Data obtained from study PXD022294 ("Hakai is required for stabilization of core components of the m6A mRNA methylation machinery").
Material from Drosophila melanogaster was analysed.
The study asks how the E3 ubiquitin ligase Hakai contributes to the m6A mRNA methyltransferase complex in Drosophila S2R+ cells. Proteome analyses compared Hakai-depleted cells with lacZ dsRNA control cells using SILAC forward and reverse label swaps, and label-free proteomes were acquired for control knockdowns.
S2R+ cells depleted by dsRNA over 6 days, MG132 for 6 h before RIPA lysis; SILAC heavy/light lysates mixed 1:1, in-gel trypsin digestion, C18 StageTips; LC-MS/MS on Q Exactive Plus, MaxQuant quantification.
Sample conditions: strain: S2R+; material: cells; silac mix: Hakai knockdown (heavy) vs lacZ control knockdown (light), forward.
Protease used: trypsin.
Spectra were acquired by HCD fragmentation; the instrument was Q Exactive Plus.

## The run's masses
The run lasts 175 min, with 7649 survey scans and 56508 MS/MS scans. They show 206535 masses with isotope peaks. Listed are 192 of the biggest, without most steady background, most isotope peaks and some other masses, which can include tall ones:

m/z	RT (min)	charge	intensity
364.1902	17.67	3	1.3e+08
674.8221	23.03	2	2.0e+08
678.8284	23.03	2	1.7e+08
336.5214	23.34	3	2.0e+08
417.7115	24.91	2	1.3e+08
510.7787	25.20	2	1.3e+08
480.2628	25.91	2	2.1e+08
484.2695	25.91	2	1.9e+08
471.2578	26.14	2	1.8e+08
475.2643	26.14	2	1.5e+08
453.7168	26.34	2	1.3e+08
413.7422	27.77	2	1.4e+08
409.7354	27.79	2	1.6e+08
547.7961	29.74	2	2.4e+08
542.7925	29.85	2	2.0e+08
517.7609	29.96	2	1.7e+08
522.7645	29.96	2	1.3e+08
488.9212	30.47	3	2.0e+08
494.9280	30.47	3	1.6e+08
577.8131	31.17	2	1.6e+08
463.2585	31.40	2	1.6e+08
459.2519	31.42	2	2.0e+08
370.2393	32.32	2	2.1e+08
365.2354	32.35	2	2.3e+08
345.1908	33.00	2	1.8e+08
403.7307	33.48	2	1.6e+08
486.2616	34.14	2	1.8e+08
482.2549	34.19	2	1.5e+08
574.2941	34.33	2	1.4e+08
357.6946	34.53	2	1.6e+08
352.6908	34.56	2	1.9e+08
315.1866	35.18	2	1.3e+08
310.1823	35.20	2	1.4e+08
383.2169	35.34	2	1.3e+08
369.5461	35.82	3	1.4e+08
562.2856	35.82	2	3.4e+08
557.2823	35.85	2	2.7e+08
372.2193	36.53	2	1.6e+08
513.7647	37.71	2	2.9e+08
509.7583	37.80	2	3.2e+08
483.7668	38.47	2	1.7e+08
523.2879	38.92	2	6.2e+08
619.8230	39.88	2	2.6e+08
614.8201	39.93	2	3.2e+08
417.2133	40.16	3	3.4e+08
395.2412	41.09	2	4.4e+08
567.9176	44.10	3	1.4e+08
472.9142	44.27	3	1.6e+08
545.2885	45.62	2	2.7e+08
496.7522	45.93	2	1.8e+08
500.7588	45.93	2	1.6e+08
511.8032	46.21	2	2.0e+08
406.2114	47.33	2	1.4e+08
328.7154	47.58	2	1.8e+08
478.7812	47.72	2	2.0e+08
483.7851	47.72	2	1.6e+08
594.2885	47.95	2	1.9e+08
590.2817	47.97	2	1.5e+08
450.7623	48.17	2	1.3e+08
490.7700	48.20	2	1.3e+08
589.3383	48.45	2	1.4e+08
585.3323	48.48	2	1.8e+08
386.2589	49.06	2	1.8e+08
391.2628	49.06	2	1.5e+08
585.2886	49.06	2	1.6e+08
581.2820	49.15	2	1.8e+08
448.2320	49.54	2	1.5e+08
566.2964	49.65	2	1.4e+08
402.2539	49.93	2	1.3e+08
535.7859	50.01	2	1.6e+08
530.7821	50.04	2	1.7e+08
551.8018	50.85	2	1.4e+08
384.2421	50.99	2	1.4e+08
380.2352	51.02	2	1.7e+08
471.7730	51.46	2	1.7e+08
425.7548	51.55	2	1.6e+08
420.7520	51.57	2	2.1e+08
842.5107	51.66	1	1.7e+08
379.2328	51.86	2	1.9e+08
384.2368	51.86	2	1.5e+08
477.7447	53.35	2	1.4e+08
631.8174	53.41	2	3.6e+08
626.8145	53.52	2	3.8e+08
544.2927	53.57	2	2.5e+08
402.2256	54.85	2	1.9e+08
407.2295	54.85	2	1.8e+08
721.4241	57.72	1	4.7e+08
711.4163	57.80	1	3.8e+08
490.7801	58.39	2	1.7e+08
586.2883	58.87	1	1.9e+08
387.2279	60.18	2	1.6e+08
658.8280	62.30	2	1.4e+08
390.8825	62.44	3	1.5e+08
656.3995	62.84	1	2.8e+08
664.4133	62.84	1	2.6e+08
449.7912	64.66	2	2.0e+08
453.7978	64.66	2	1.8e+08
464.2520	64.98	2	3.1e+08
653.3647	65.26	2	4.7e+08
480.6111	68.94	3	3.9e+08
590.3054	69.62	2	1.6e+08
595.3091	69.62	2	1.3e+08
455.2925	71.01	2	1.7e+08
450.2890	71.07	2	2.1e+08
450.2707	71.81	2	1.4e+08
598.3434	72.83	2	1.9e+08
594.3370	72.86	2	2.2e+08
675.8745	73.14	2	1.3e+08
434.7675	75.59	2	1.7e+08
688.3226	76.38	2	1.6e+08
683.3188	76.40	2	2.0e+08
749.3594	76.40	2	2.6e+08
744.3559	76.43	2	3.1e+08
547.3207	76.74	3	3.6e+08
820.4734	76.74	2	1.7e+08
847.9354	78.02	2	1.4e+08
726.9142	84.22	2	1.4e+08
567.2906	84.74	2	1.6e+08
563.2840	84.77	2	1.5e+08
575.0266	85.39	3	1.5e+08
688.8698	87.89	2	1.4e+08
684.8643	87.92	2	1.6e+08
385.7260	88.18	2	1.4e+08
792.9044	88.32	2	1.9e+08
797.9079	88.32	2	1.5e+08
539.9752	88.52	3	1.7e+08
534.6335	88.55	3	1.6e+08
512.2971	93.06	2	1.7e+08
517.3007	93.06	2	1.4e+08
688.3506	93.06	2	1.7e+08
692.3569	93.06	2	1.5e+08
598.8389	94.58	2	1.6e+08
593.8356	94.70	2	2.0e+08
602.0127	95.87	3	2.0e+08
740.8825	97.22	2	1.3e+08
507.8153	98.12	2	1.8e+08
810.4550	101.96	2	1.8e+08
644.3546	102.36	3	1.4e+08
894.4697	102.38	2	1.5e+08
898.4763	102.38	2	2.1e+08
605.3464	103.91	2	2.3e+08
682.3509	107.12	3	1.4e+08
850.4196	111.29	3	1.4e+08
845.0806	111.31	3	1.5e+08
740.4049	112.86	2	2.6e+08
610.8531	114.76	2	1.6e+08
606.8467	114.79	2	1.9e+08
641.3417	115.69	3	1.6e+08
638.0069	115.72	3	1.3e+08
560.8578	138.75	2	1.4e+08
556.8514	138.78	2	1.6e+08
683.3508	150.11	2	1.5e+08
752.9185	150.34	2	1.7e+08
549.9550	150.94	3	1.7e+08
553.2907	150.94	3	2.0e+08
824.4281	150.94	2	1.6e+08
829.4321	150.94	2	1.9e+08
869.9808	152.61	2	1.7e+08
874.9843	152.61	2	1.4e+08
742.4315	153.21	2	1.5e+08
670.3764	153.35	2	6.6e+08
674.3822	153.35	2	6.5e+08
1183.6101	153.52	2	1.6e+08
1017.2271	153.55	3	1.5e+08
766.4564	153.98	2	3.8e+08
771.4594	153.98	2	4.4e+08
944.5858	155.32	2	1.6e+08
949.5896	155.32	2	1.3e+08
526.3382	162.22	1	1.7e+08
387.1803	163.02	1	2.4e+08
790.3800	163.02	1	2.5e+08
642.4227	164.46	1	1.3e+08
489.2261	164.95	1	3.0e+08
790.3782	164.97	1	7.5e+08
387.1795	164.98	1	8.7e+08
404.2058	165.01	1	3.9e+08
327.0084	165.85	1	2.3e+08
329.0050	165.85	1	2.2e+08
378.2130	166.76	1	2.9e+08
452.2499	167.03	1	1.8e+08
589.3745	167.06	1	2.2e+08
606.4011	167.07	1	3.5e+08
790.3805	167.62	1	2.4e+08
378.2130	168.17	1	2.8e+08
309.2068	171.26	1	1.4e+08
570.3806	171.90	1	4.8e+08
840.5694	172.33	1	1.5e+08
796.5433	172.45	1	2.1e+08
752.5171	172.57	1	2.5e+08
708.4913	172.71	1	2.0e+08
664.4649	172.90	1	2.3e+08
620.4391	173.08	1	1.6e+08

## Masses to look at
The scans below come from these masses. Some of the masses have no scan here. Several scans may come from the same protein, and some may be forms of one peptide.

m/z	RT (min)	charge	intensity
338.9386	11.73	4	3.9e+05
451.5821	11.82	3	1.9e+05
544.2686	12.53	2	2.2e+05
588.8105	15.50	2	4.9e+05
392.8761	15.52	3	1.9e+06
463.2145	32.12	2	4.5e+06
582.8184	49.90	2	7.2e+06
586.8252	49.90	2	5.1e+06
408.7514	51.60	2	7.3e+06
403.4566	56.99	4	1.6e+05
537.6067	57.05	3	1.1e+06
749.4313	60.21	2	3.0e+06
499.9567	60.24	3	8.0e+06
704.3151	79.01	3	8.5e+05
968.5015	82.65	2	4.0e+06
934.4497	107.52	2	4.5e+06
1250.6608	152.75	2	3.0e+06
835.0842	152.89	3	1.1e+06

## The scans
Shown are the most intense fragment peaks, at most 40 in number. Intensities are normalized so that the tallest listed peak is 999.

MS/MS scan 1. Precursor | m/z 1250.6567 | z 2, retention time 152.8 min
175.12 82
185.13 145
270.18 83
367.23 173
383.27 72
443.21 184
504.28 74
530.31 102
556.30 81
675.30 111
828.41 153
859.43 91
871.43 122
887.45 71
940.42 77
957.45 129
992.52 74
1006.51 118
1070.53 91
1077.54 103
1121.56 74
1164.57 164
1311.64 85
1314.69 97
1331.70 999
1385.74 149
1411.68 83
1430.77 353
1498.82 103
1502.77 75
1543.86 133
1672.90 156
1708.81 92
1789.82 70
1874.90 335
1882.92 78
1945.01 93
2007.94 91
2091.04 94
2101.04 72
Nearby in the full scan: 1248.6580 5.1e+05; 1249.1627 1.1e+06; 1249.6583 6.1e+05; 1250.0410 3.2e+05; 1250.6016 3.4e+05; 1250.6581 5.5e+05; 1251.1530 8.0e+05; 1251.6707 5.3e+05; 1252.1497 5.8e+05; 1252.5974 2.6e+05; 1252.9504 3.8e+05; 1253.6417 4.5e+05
Ions assigned:
175.12: y1 +R
530.31: y4 +LNQ
992.52: y8
1121.56: y9 +E
1331.70: y11 +PL
1430.77: y12 +V
1543.86: y13 +I
1672.90: y14 +E
1945.01: y17 +SNA
443.21: b4
556.30: b5 +I
828.41: b8 +SNA
957.45: b9 +E
1070.53: b10 +I
940.42: b9-17
Potential peptides: {"DVIDISNAEIVPLESEFVLNQR": "fairly high, 90%"}
Protein: Dynactin subunit 4 (DCTN4-p62, Q7K130)

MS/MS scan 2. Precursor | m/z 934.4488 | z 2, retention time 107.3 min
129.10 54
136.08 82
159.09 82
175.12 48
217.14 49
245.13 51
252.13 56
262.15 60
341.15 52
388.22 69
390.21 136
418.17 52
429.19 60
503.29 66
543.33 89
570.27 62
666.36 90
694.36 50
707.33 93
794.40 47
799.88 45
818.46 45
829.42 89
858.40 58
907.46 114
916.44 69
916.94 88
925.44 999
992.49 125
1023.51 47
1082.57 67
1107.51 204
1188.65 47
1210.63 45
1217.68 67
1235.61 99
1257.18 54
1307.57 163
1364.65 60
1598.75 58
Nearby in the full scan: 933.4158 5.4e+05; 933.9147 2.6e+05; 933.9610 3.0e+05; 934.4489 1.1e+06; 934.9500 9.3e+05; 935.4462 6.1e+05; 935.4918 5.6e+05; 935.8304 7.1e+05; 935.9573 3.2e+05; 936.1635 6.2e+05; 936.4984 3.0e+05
Ions assigned: none
Potential peptides: unknown

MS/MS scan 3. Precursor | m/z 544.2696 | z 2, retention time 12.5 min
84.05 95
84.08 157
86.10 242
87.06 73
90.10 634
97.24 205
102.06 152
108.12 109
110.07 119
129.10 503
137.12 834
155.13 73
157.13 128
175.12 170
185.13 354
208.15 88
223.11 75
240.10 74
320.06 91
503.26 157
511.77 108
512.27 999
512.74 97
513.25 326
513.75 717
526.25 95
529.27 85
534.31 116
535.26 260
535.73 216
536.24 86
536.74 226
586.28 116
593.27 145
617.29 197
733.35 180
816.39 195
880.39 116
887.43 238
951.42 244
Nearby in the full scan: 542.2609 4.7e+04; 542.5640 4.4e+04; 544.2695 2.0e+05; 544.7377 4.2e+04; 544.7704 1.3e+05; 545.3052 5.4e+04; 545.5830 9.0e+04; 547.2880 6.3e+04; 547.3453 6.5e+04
Ions assigned:
185.13: y1 +R(+10)
586.28: y5
733.35: y6 +F
880.39: y7 +M(ox)
951.42: y8 +A
208.15: b2 +K(+8)A
816.39: y7-64
887.43: y8-64
512.27: p-64^2
535.26: p-18^2
84.05: imm E-18
87.06: imm N
102.06: imm E
Potential peptides: {"K(+8)AM(ox)FSNAER(+10)": "fairly high, 90%"}
Protein: Terminal uridylyltransferase Tailor (Tailor, Q9VI58)

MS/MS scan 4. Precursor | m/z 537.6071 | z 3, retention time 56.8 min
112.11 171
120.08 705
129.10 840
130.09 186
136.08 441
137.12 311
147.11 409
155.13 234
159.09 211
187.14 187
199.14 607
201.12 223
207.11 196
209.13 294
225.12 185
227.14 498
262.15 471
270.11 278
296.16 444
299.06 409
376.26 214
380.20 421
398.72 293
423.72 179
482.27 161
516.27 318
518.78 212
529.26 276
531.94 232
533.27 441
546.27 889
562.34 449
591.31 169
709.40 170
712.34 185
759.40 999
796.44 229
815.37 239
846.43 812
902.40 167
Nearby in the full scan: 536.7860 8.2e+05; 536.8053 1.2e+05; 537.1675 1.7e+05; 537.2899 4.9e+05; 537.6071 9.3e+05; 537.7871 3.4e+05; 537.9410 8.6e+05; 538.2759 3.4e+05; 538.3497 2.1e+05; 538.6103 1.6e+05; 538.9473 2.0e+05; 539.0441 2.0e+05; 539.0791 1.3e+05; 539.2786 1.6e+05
Ions assigned:
147.11: y1 +K
376.26: y3 +TK
562.34: y4 +W
709.40: y5 +F
796.44: y6 +S
398.72: y6^2
533.27: y9^2 +PGD
546.27: b4
815.37: b7 +PGD
902.40: b8 +S
129.10: y1-18
130.09: y1-17
482.27: b4-64
516.27: p-64^3
531.94: p-17^3
270.11: int PGD
120.08: imm F
159.09: imm W
Potential peptides: {"M(ox)RIEPGDSFWTKK": "high, 99%"}
Protein: Terminal uridylyltransferase Tailor (Tailor, Q9VI58)

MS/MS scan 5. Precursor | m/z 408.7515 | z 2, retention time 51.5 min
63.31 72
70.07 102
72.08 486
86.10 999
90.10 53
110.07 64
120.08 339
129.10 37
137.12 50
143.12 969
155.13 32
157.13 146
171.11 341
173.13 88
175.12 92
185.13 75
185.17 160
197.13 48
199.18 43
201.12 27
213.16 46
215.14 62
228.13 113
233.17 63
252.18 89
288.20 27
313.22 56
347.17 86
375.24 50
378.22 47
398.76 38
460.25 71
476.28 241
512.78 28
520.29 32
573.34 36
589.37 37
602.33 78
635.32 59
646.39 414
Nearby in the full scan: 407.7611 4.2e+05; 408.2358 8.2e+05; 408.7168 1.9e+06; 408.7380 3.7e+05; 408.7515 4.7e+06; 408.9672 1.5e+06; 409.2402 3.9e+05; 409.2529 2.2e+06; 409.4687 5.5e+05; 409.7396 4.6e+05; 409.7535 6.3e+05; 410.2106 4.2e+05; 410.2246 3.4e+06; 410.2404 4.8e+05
Ions assigned:
175.12: y1 +R
375.24: y3 +LS
476.28: y4 +T
589.37: y5 +I
646.39: y6 +G
171.11: b2 +AV
228.13: b3 +G
143.12: a2
173.13: int LS-28
197.13: int IT-18
201.12: int LS
215.14: int IT
72.08: imm V
86.10: imm L/I
Potential peptides: {"AVGITLSR": "high, 98%"}
Protein: Dynactin subunit 4 (DCTN4-p62, Q7K130)

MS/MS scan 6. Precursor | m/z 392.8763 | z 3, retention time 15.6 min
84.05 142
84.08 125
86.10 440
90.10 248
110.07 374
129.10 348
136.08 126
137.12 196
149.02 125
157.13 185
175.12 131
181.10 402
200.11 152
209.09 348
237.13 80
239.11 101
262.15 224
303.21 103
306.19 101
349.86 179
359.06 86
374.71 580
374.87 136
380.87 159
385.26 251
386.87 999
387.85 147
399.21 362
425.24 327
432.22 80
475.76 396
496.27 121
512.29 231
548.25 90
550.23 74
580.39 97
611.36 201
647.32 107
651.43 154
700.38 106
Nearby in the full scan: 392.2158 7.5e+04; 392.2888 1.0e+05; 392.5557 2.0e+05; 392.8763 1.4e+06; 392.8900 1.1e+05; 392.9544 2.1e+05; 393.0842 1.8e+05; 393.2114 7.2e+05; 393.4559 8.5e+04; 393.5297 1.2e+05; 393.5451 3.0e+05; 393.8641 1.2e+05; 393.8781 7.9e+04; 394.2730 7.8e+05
Ions assigned:
175.12: y1 +R
262.15: y2 +S
399.21: y3 +H
200.11: y3^2
512.29: y4 +L
611.36: y5 +V
306.19: y5^2
374.71: y6^2 +H
425.24: y7^2 +T
475.76: y8^2 +T
349.86: y9^3 +P
209.09: b2-18
548.25: b5-18
647.32: b6-18
386.87: p-18^3
237.13: int HV
239.11: int TH
84.05: imm E-18
86.10: imm L/I
110.07: imm H
Potential peptides: {"EPTTHVLHSR": "high, 99%"}
Protein: Dynactin subunit 4 (DCTN4-p62, Q7K130)

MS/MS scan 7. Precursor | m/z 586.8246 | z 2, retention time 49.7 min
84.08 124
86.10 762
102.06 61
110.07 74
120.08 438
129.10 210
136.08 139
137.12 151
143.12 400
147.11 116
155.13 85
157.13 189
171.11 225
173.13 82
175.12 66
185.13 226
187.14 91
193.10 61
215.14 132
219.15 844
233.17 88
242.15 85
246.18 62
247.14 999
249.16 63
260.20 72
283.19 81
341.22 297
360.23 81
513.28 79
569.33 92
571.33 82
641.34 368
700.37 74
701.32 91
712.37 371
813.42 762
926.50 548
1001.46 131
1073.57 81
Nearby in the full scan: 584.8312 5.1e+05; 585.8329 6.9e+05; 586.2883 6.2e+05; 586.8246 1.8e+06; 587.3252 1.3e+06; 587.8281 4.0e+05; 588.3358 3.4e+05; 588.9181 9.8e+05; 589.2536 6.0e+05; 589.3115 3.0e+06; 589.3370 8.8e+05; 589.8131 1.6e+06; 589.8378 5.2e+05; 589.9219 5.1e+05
Ions assigned:
155.13: y1 +K(+8)
283.19: y2 +Q
513.28: y4 +TE
641.34: y6 +GA
712.37: y7 +A
813.42: y8 +T
926.50: y9 +I
1073.57: y10 +F
247.14: b2 +VF
360.23: b3 +I
137.12: y1-18
571.33: b6-18
219.15: a2
187.14: int IT-28
215.14: int IT
86.10: imm L/I
102.06: imm E
120.08: imm F
Potential peptides: {"VFITAGATEQK(+8)": "high, 99%"}
Protein: Dynactin subunit 4 (DCTN4-p62, Q7K130)

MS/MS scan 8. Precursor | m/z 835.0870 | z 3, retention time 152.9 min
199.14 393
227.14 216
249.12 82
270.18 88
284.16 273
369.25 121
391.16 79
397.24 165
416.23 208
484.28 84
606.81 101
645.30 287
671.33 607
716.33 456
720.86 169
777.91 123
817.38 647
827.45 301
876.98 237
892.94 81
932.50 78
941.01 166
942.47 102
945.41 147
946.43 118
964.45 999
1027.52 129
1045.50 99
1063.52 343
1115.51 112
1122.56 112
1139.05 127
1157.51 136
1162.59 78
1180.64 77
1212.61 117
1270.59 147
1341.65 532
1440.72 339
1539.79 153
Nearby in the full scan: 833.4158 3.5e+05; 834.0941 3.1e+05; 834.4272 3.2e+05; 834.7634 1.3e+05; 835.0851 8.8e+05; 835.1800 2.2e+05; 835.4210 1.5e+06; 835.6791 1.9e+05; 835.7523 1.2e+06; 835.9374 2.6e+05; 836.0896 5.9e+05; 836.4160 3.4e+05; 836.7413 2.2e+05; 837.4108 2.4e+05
Ions assigned:
416.23: y4
645.30: y6 +ND
716.33: y7 +A
817.38: y8 +T
964.45: y9 +F
1063.52: y10 +V
1162.59: y11 +V
1139.05: y21^2
227.14: b2 +(+26)-SL
284.16: b3 +G
397.24: b4 +I
484.28: b5 +S
1212.61: b11
606.81: b11^2
1341.65: b12 +E
671.33: b12^2
1440.72: b13 +V
720.86: b13^2
1539.79: b14 +V
1045.50: y10-18
199.14: a2
369.25: a4
249.12: int FT
Potential peptides: {"(+26)-SLGISPFHEFAEVVFTANDSGPR": "medium, 65%"}
Protein: Transthyretin (TTR, O46375, Bos taurus), a common contaminant, if the peptide is right

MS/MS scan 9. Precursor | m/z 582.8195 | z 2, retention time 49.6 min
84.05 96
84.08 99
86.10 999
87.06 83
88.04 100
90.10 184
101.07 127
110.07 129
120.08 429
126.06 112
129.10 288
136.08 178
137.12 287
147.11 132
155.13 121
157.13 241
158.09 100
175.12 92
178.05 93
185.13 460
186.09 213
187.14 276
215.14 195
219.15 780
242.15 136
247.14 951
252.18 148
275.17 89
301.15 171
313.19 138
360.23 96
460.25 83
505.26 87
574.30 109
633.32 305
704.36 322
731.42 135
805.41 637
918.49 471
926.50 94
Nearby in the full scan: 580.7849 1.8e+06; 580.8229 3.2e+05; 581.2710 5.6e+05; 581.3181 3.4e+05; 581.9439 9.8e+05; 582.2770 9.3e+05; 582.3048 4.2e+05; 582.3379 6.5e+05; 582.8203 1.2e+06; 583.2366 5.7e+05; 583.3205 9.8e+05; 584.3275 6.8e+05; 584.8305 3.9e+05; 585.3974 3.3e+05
Relative to scan 7, the neutral mass is about 8.01 Da lighter. Recurring here: that scan's b2 and b3. Moved by the same mass: that scan's y1 to 147.11, y2 to 275.17, y4 to 505.26, y6 to 633.32, y7 to 704.36.
Ions assigned:
147.11: y1 +K
275.17: y2 +Q
505.26: y4 +TE
633.32: y6 +GA
704.36: y7 +A
805.41: y8 +T
918.49: y9 +I
247.14: b2 +VF
360.23: b3 +I
129.10: y1-18
219.15: a2
187.14: int IT-28
215.14: int IT
301.15: int TAGA
84.05: imm E-18
84.08: imm K-17
86.10: imm L/I
101.07: imm Q
120.08: imm F
Potential peptides: {"VFITAGATEQK": "high, 99%"}
Protein: Dynactin subunit 4 (DCTN4-p62, Q7K130)

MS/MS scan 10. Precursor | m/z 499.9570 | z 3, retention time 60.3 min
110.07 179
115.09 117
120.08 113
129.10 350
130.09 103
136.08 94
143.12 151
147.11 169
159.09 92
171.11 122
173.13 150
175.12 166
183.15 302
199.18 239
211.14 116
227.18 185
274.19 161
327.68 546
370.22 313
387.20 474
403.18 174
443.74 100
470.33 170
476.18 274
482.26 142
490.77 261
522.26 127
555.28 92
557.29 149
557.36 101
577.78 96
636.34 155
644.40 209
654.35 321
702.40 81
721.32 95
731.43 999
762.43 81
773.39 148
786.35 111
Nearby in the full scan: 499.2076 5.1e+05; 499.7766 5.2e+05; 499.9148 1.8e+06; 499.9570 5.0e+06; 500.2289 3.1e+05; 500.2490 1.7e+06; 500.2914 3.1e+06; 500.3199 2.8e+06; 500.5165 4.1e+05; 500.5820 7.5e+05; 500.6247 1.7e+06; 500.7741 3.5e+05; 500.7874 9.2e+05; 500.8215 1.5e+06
Ions assigned:
147.11: y1 +K
470.33: y4 +PLL
557.36: y5 +S
644.40: y6 +S
731.43: y7 +S
171.11: b2 +VA
557.29: b5 +KEE
654.35: b6 +P
327.68: b6^2
129.10: y1-18
130.09: y1-17
636.34: b6-18
143.12: a2
Potential peptides: {"VAKEEPISSSPLLK": "high, 99%"}
Protein: Dynactin subunit 4 (DCTN4-p62, Q7K130)

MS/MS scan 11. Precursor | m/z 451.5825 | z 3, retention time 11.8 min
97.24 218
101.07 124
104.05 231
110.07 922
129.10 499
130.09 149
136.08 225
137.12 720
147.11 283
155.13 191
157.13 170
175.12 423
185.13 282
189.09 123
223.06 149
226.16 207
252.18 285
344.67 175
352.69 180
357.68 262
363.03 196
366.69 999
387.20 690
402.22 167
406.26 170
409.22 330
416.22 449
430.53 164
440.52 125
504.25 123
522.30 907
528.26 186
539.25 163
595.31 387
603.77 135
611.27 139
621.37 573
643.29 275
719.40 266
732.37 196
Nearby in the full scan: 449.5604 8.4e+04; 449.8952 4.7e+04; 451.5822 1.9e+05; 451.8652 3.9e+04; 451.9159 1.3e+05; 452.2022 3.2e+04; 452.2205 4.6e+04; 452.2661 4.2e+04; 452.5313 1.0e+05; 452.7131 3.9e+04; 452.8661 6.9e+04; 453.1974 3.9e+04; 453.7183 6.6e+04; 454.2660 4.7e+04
Ions assigned:
185.13: y1 +R(+10)
409.22: y3 +HS
522.30: y4 +L
621.37: y5 +V
595.31: b5
732.37: b6 +H
366.69: b6^2
416.22: b7^2 +V
357.68: b6-18^2
110.07: imm H
Potential peptides: {"R(+10)EPTTHVLHSR(+10)": "high, 99%"}
Protein: Dynactin subunit 4 (DCTN4-p62, Q7K130)

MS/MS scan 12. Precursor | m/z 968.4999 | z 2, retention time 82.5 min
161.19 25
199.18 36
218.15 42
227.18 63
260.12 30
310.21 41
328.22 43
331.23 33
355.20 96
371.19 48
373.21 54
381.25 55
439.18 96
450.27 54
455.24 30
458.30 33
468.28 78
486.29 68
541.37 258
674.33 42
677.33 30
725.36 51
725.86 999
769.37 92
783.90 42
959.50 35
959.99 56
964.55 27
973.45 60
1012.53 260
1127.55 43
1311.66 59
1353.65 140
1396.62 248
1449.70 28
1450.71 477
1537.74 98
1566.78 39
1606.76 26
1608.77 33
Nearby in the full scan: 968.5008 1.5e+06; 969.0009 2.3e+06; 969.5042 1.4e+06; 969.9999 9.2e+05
Ions assigned:
674.33: y6
1012.53: y9 +PQL
1127.55: y10 +D
1353.65: y12 +PE
677.33: y12^2
1450.71: y13 +P
725.86: y13^2
1537.74: y14 +S
769.37: y14^2
1608.77: y15 +A
227.18: b2 +LL
328.22: b3 +T
486.29: b5 +AS
310.21: b3-18
381.25: b4-18
468.28: b5-18
199.18: a2
458.30: a5
959.50: p-18^2
959.99: p-17^2
260.12: int TAS
373.21: int LTAS
439.18: int PPED
Potential peptides: {"LLTASPPEDPQLSTEATR(+10)": "fairly high, 90%"}
Protein: Dynactin subunit 4 (DCTN4-p62, Q7K130)

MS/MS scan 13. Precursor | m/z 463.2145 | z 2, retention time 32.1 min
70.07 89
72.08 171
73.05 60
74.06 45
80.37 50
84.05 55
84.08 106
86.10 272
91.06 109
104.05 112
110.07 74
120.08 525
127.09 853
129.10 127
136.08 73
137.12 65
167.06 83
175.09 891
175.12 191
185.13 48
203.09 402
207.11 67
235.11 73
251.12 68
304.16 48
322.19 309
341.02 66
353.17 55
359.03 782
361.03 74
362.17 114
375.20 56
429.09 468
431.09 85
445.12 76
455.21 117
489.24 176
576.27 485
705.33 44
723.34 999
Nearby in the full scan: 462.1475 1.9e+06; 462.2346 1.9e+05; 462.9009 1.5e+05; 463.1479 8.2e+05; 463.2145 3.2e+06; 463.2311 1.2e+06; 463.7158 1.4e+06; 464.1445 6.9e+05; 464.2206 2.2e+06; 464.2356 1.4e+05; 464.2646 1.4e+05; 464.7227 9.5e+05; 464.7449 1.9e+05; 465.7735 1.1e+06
Ions assigned:
175.12: y1 +R
304.16: y2 +E
375.20: y3 +A
489.24: y4 +N
576.27: y5 +S
723.34: y6 +F
362.17: y6^2
203.09: b2 +AM
705.33: y6-18
353.17: y6-18^2
175.09: a2
207.11: int FS-28
235.11: int FS
84.05: imm E-18
104.05: imm M
120.08: imm F
Potential peptides: {"AMFSNAER": "high, 99%"}
Protein: Terminal uridylyltransferase Tailor (Tailor, Q9VI58)

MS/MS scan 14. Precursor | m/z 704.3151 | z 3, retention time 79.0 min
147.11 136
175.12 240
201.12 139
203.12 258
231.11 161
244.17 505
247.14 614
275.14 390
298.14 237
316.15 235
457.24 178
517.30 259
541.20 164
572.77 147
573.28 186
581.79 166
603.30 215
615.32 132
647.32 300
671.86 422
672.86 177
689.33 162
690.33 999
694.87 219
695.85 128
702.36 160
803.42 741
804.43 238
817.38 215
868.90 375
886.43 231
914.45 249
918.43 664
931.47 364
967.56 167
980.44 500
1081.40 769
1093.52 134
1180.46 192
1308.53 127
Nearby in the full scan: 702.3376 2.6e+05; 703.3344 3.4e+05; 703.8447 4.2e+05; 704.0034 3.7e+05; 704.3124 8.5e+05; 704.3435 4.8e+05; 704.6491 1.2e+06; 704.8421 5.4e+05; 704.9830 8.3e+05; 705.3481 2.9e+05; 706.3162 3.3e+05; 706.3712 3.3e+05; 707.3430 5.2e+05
Ions assigned:
147.11: y1 +K
244.17: y2 +P
603.30: y5 +TEE
690.33: y6 +S
803.42: y7 +L
931.47: y8 +Q
1081.40: b9
541.20: b9^2
1180.46: b10 +V
1308.53: b11 +Q
914.45: y8-17
457.24: y8-18^2
Potential peptides: {"DDSKEFDEDVQLSTEEPK": "fairly high, 90%"}
Protein: Dynactin subunit 4 (DCTN4-p62, Q7K130)

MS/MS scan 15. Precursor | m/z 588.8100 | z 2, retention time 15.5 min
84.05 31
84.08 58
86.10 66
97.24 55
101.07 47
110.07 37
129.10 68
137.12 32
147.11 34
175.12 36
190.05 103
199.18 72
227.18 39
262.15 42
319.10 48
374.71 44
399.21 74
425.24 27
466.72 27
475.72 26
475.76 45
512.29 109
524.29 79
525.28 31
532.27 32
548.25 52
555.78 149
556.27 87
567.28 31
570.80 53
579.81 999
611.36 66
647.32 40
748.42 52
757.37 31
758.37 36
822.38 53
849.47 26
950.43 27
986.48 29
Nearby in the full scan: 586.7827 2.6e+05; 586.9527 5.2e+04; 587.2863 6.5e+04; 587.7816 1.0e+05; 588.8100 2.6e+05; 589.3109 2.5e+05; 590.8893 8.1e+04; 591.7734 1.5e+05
Same neutral mass as scan 6, at another charge and at about the same time. Shared peaks include that scan's y1, y2, y3, y4, y5, y6^2, y7^2 and y8^2.
Ions assigned:
175.12: y1 +R
262.15: y2 +S
399.21: y3 +H
512.29: y4 +L
611.36: y5 +V
748.42: y6 +H
374.71: y6^2
849.47: y7 +T
425.24: y7^2
475.76: y8^2 +T
524.29: y9^2 +P
548.25: b5-18
647.32: b6-18
579.81: p-18^2
84.05: imm E-18
86.10: imm L/I
110.07: imm H
Potential peptides: {"EPTTHVLHSR": "high, 99%"}
Protein: Dynactin subunit 4 (DCTN4-p62, Q7K130)

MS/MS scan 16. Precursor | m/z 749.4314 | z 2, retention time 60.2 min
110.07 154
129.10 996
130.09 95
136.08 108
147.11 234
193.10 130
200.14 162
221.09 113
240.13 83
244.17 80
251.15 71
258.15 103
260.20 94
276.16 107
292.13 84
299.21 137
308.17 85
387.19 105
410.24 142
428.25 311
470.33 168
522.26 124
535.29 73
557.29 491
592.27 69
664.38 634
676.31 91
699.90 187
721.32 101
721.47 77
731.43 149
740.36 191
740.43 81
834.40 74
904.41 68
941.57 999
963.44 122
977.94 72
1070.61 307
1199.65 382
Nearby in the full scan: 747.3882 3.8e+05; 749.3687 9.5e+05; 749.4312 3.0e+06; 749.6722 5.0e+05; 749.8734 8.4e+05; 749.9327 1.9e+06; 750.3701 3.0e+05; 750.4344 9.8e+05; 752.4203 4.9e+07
The same neutral mass as scan 10, at another charge and at about the same time. Recurring here: scan 10's b5, y1, y4 and y7.
Ions assigned:
147.11: y1 +K
260.20: y2 +L
470.33: y4 +PL
731.43: y7 +SSS
941.57: y9 +PI
1070.61: y10 +E
1199.65: y11 +E
664.38: y12^2 +K
699.90: y13^2 +A
299.21: b3 +VAK
428.25: b4 +E
557.29: b5 +E
129.10: y1-18
130.09: y1-17
410.24: b4-18
740.43: p-18^2
200.14: int AK
240.13: int KE-18
258.15: int KE
387.19: int KEE
Potential peptides: {"VAKEEPISSSPLLK": "high, 99%"}
Protein: Dynactin subunit 4 (DCTN4-p62, Q7K130)

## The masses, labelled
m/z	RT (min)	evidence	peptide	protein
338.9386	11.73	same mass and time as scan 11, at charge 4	R(+10)EPTTHVLHSR(+10)	DCTN4-p62
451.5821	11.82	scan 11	R(+10)EPTTHVLHSR(+10)	DCTN4-p62
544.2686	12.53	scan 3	K(+8)AM(ox)FSNAER(+10)	Tailor
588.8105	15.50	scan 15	EPTTHVLHSR	DCTN4-p62
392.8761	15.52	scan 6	EPTTHVLHSR	DCTN4-p62
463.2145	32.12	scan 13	AMFSNAER	Tailor
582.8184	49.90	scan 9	VFITAGATEQK	DCTN4-p62
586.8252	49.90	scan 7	VFITAGATEQK(+8)	DCTN4-p62
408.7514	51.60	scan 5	AVGITLSR	DCTN4-p62
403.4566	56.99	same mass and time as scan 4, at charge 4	M(ox)RIEPGDSFWTKK	Tailor
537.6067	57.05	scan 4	M(ox)RIEPGDSFWTKK	Tailor
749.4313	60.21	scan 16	VAKEEPISSSPLLK	DCTN4-p62
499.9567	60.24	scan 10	VAKEEPISSSPLLK	DCTN4-p62
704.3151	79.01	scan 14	DDSKEFDEDVQLSTEEPK	DCTN4-p62
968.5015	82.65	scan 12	LLTASPPEDPQLSTEATR(+10)	DCTN4-p62
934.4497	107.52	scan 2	unassigned	-
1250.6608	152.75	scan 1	DVIDISNAEIVPLESEFVLNQR	DCTN4-p62
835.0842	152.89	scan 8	(+26)-SLGISPFHEFAEVVFTANDSGPR (uncertain)	TTR of Bos taurus, a contaminant, if the peptide is right

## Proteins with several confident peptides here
- Scans 1, 5, 6, 7, 9, 10, 11, 12, 14, 15 and 16: 8 peptides of Dynactin subunit 4 (DCTN4-p62, Q7K130). These scans cover residues 354-393, 403-442 and 491-512 of its 514 residues.
- Scans 3, 4 and 13: 3 peptides of Terminal uridylyltransferase Tailor (Tailor, Q9VI58). These scans cover residues 1-21 of its 560 residues.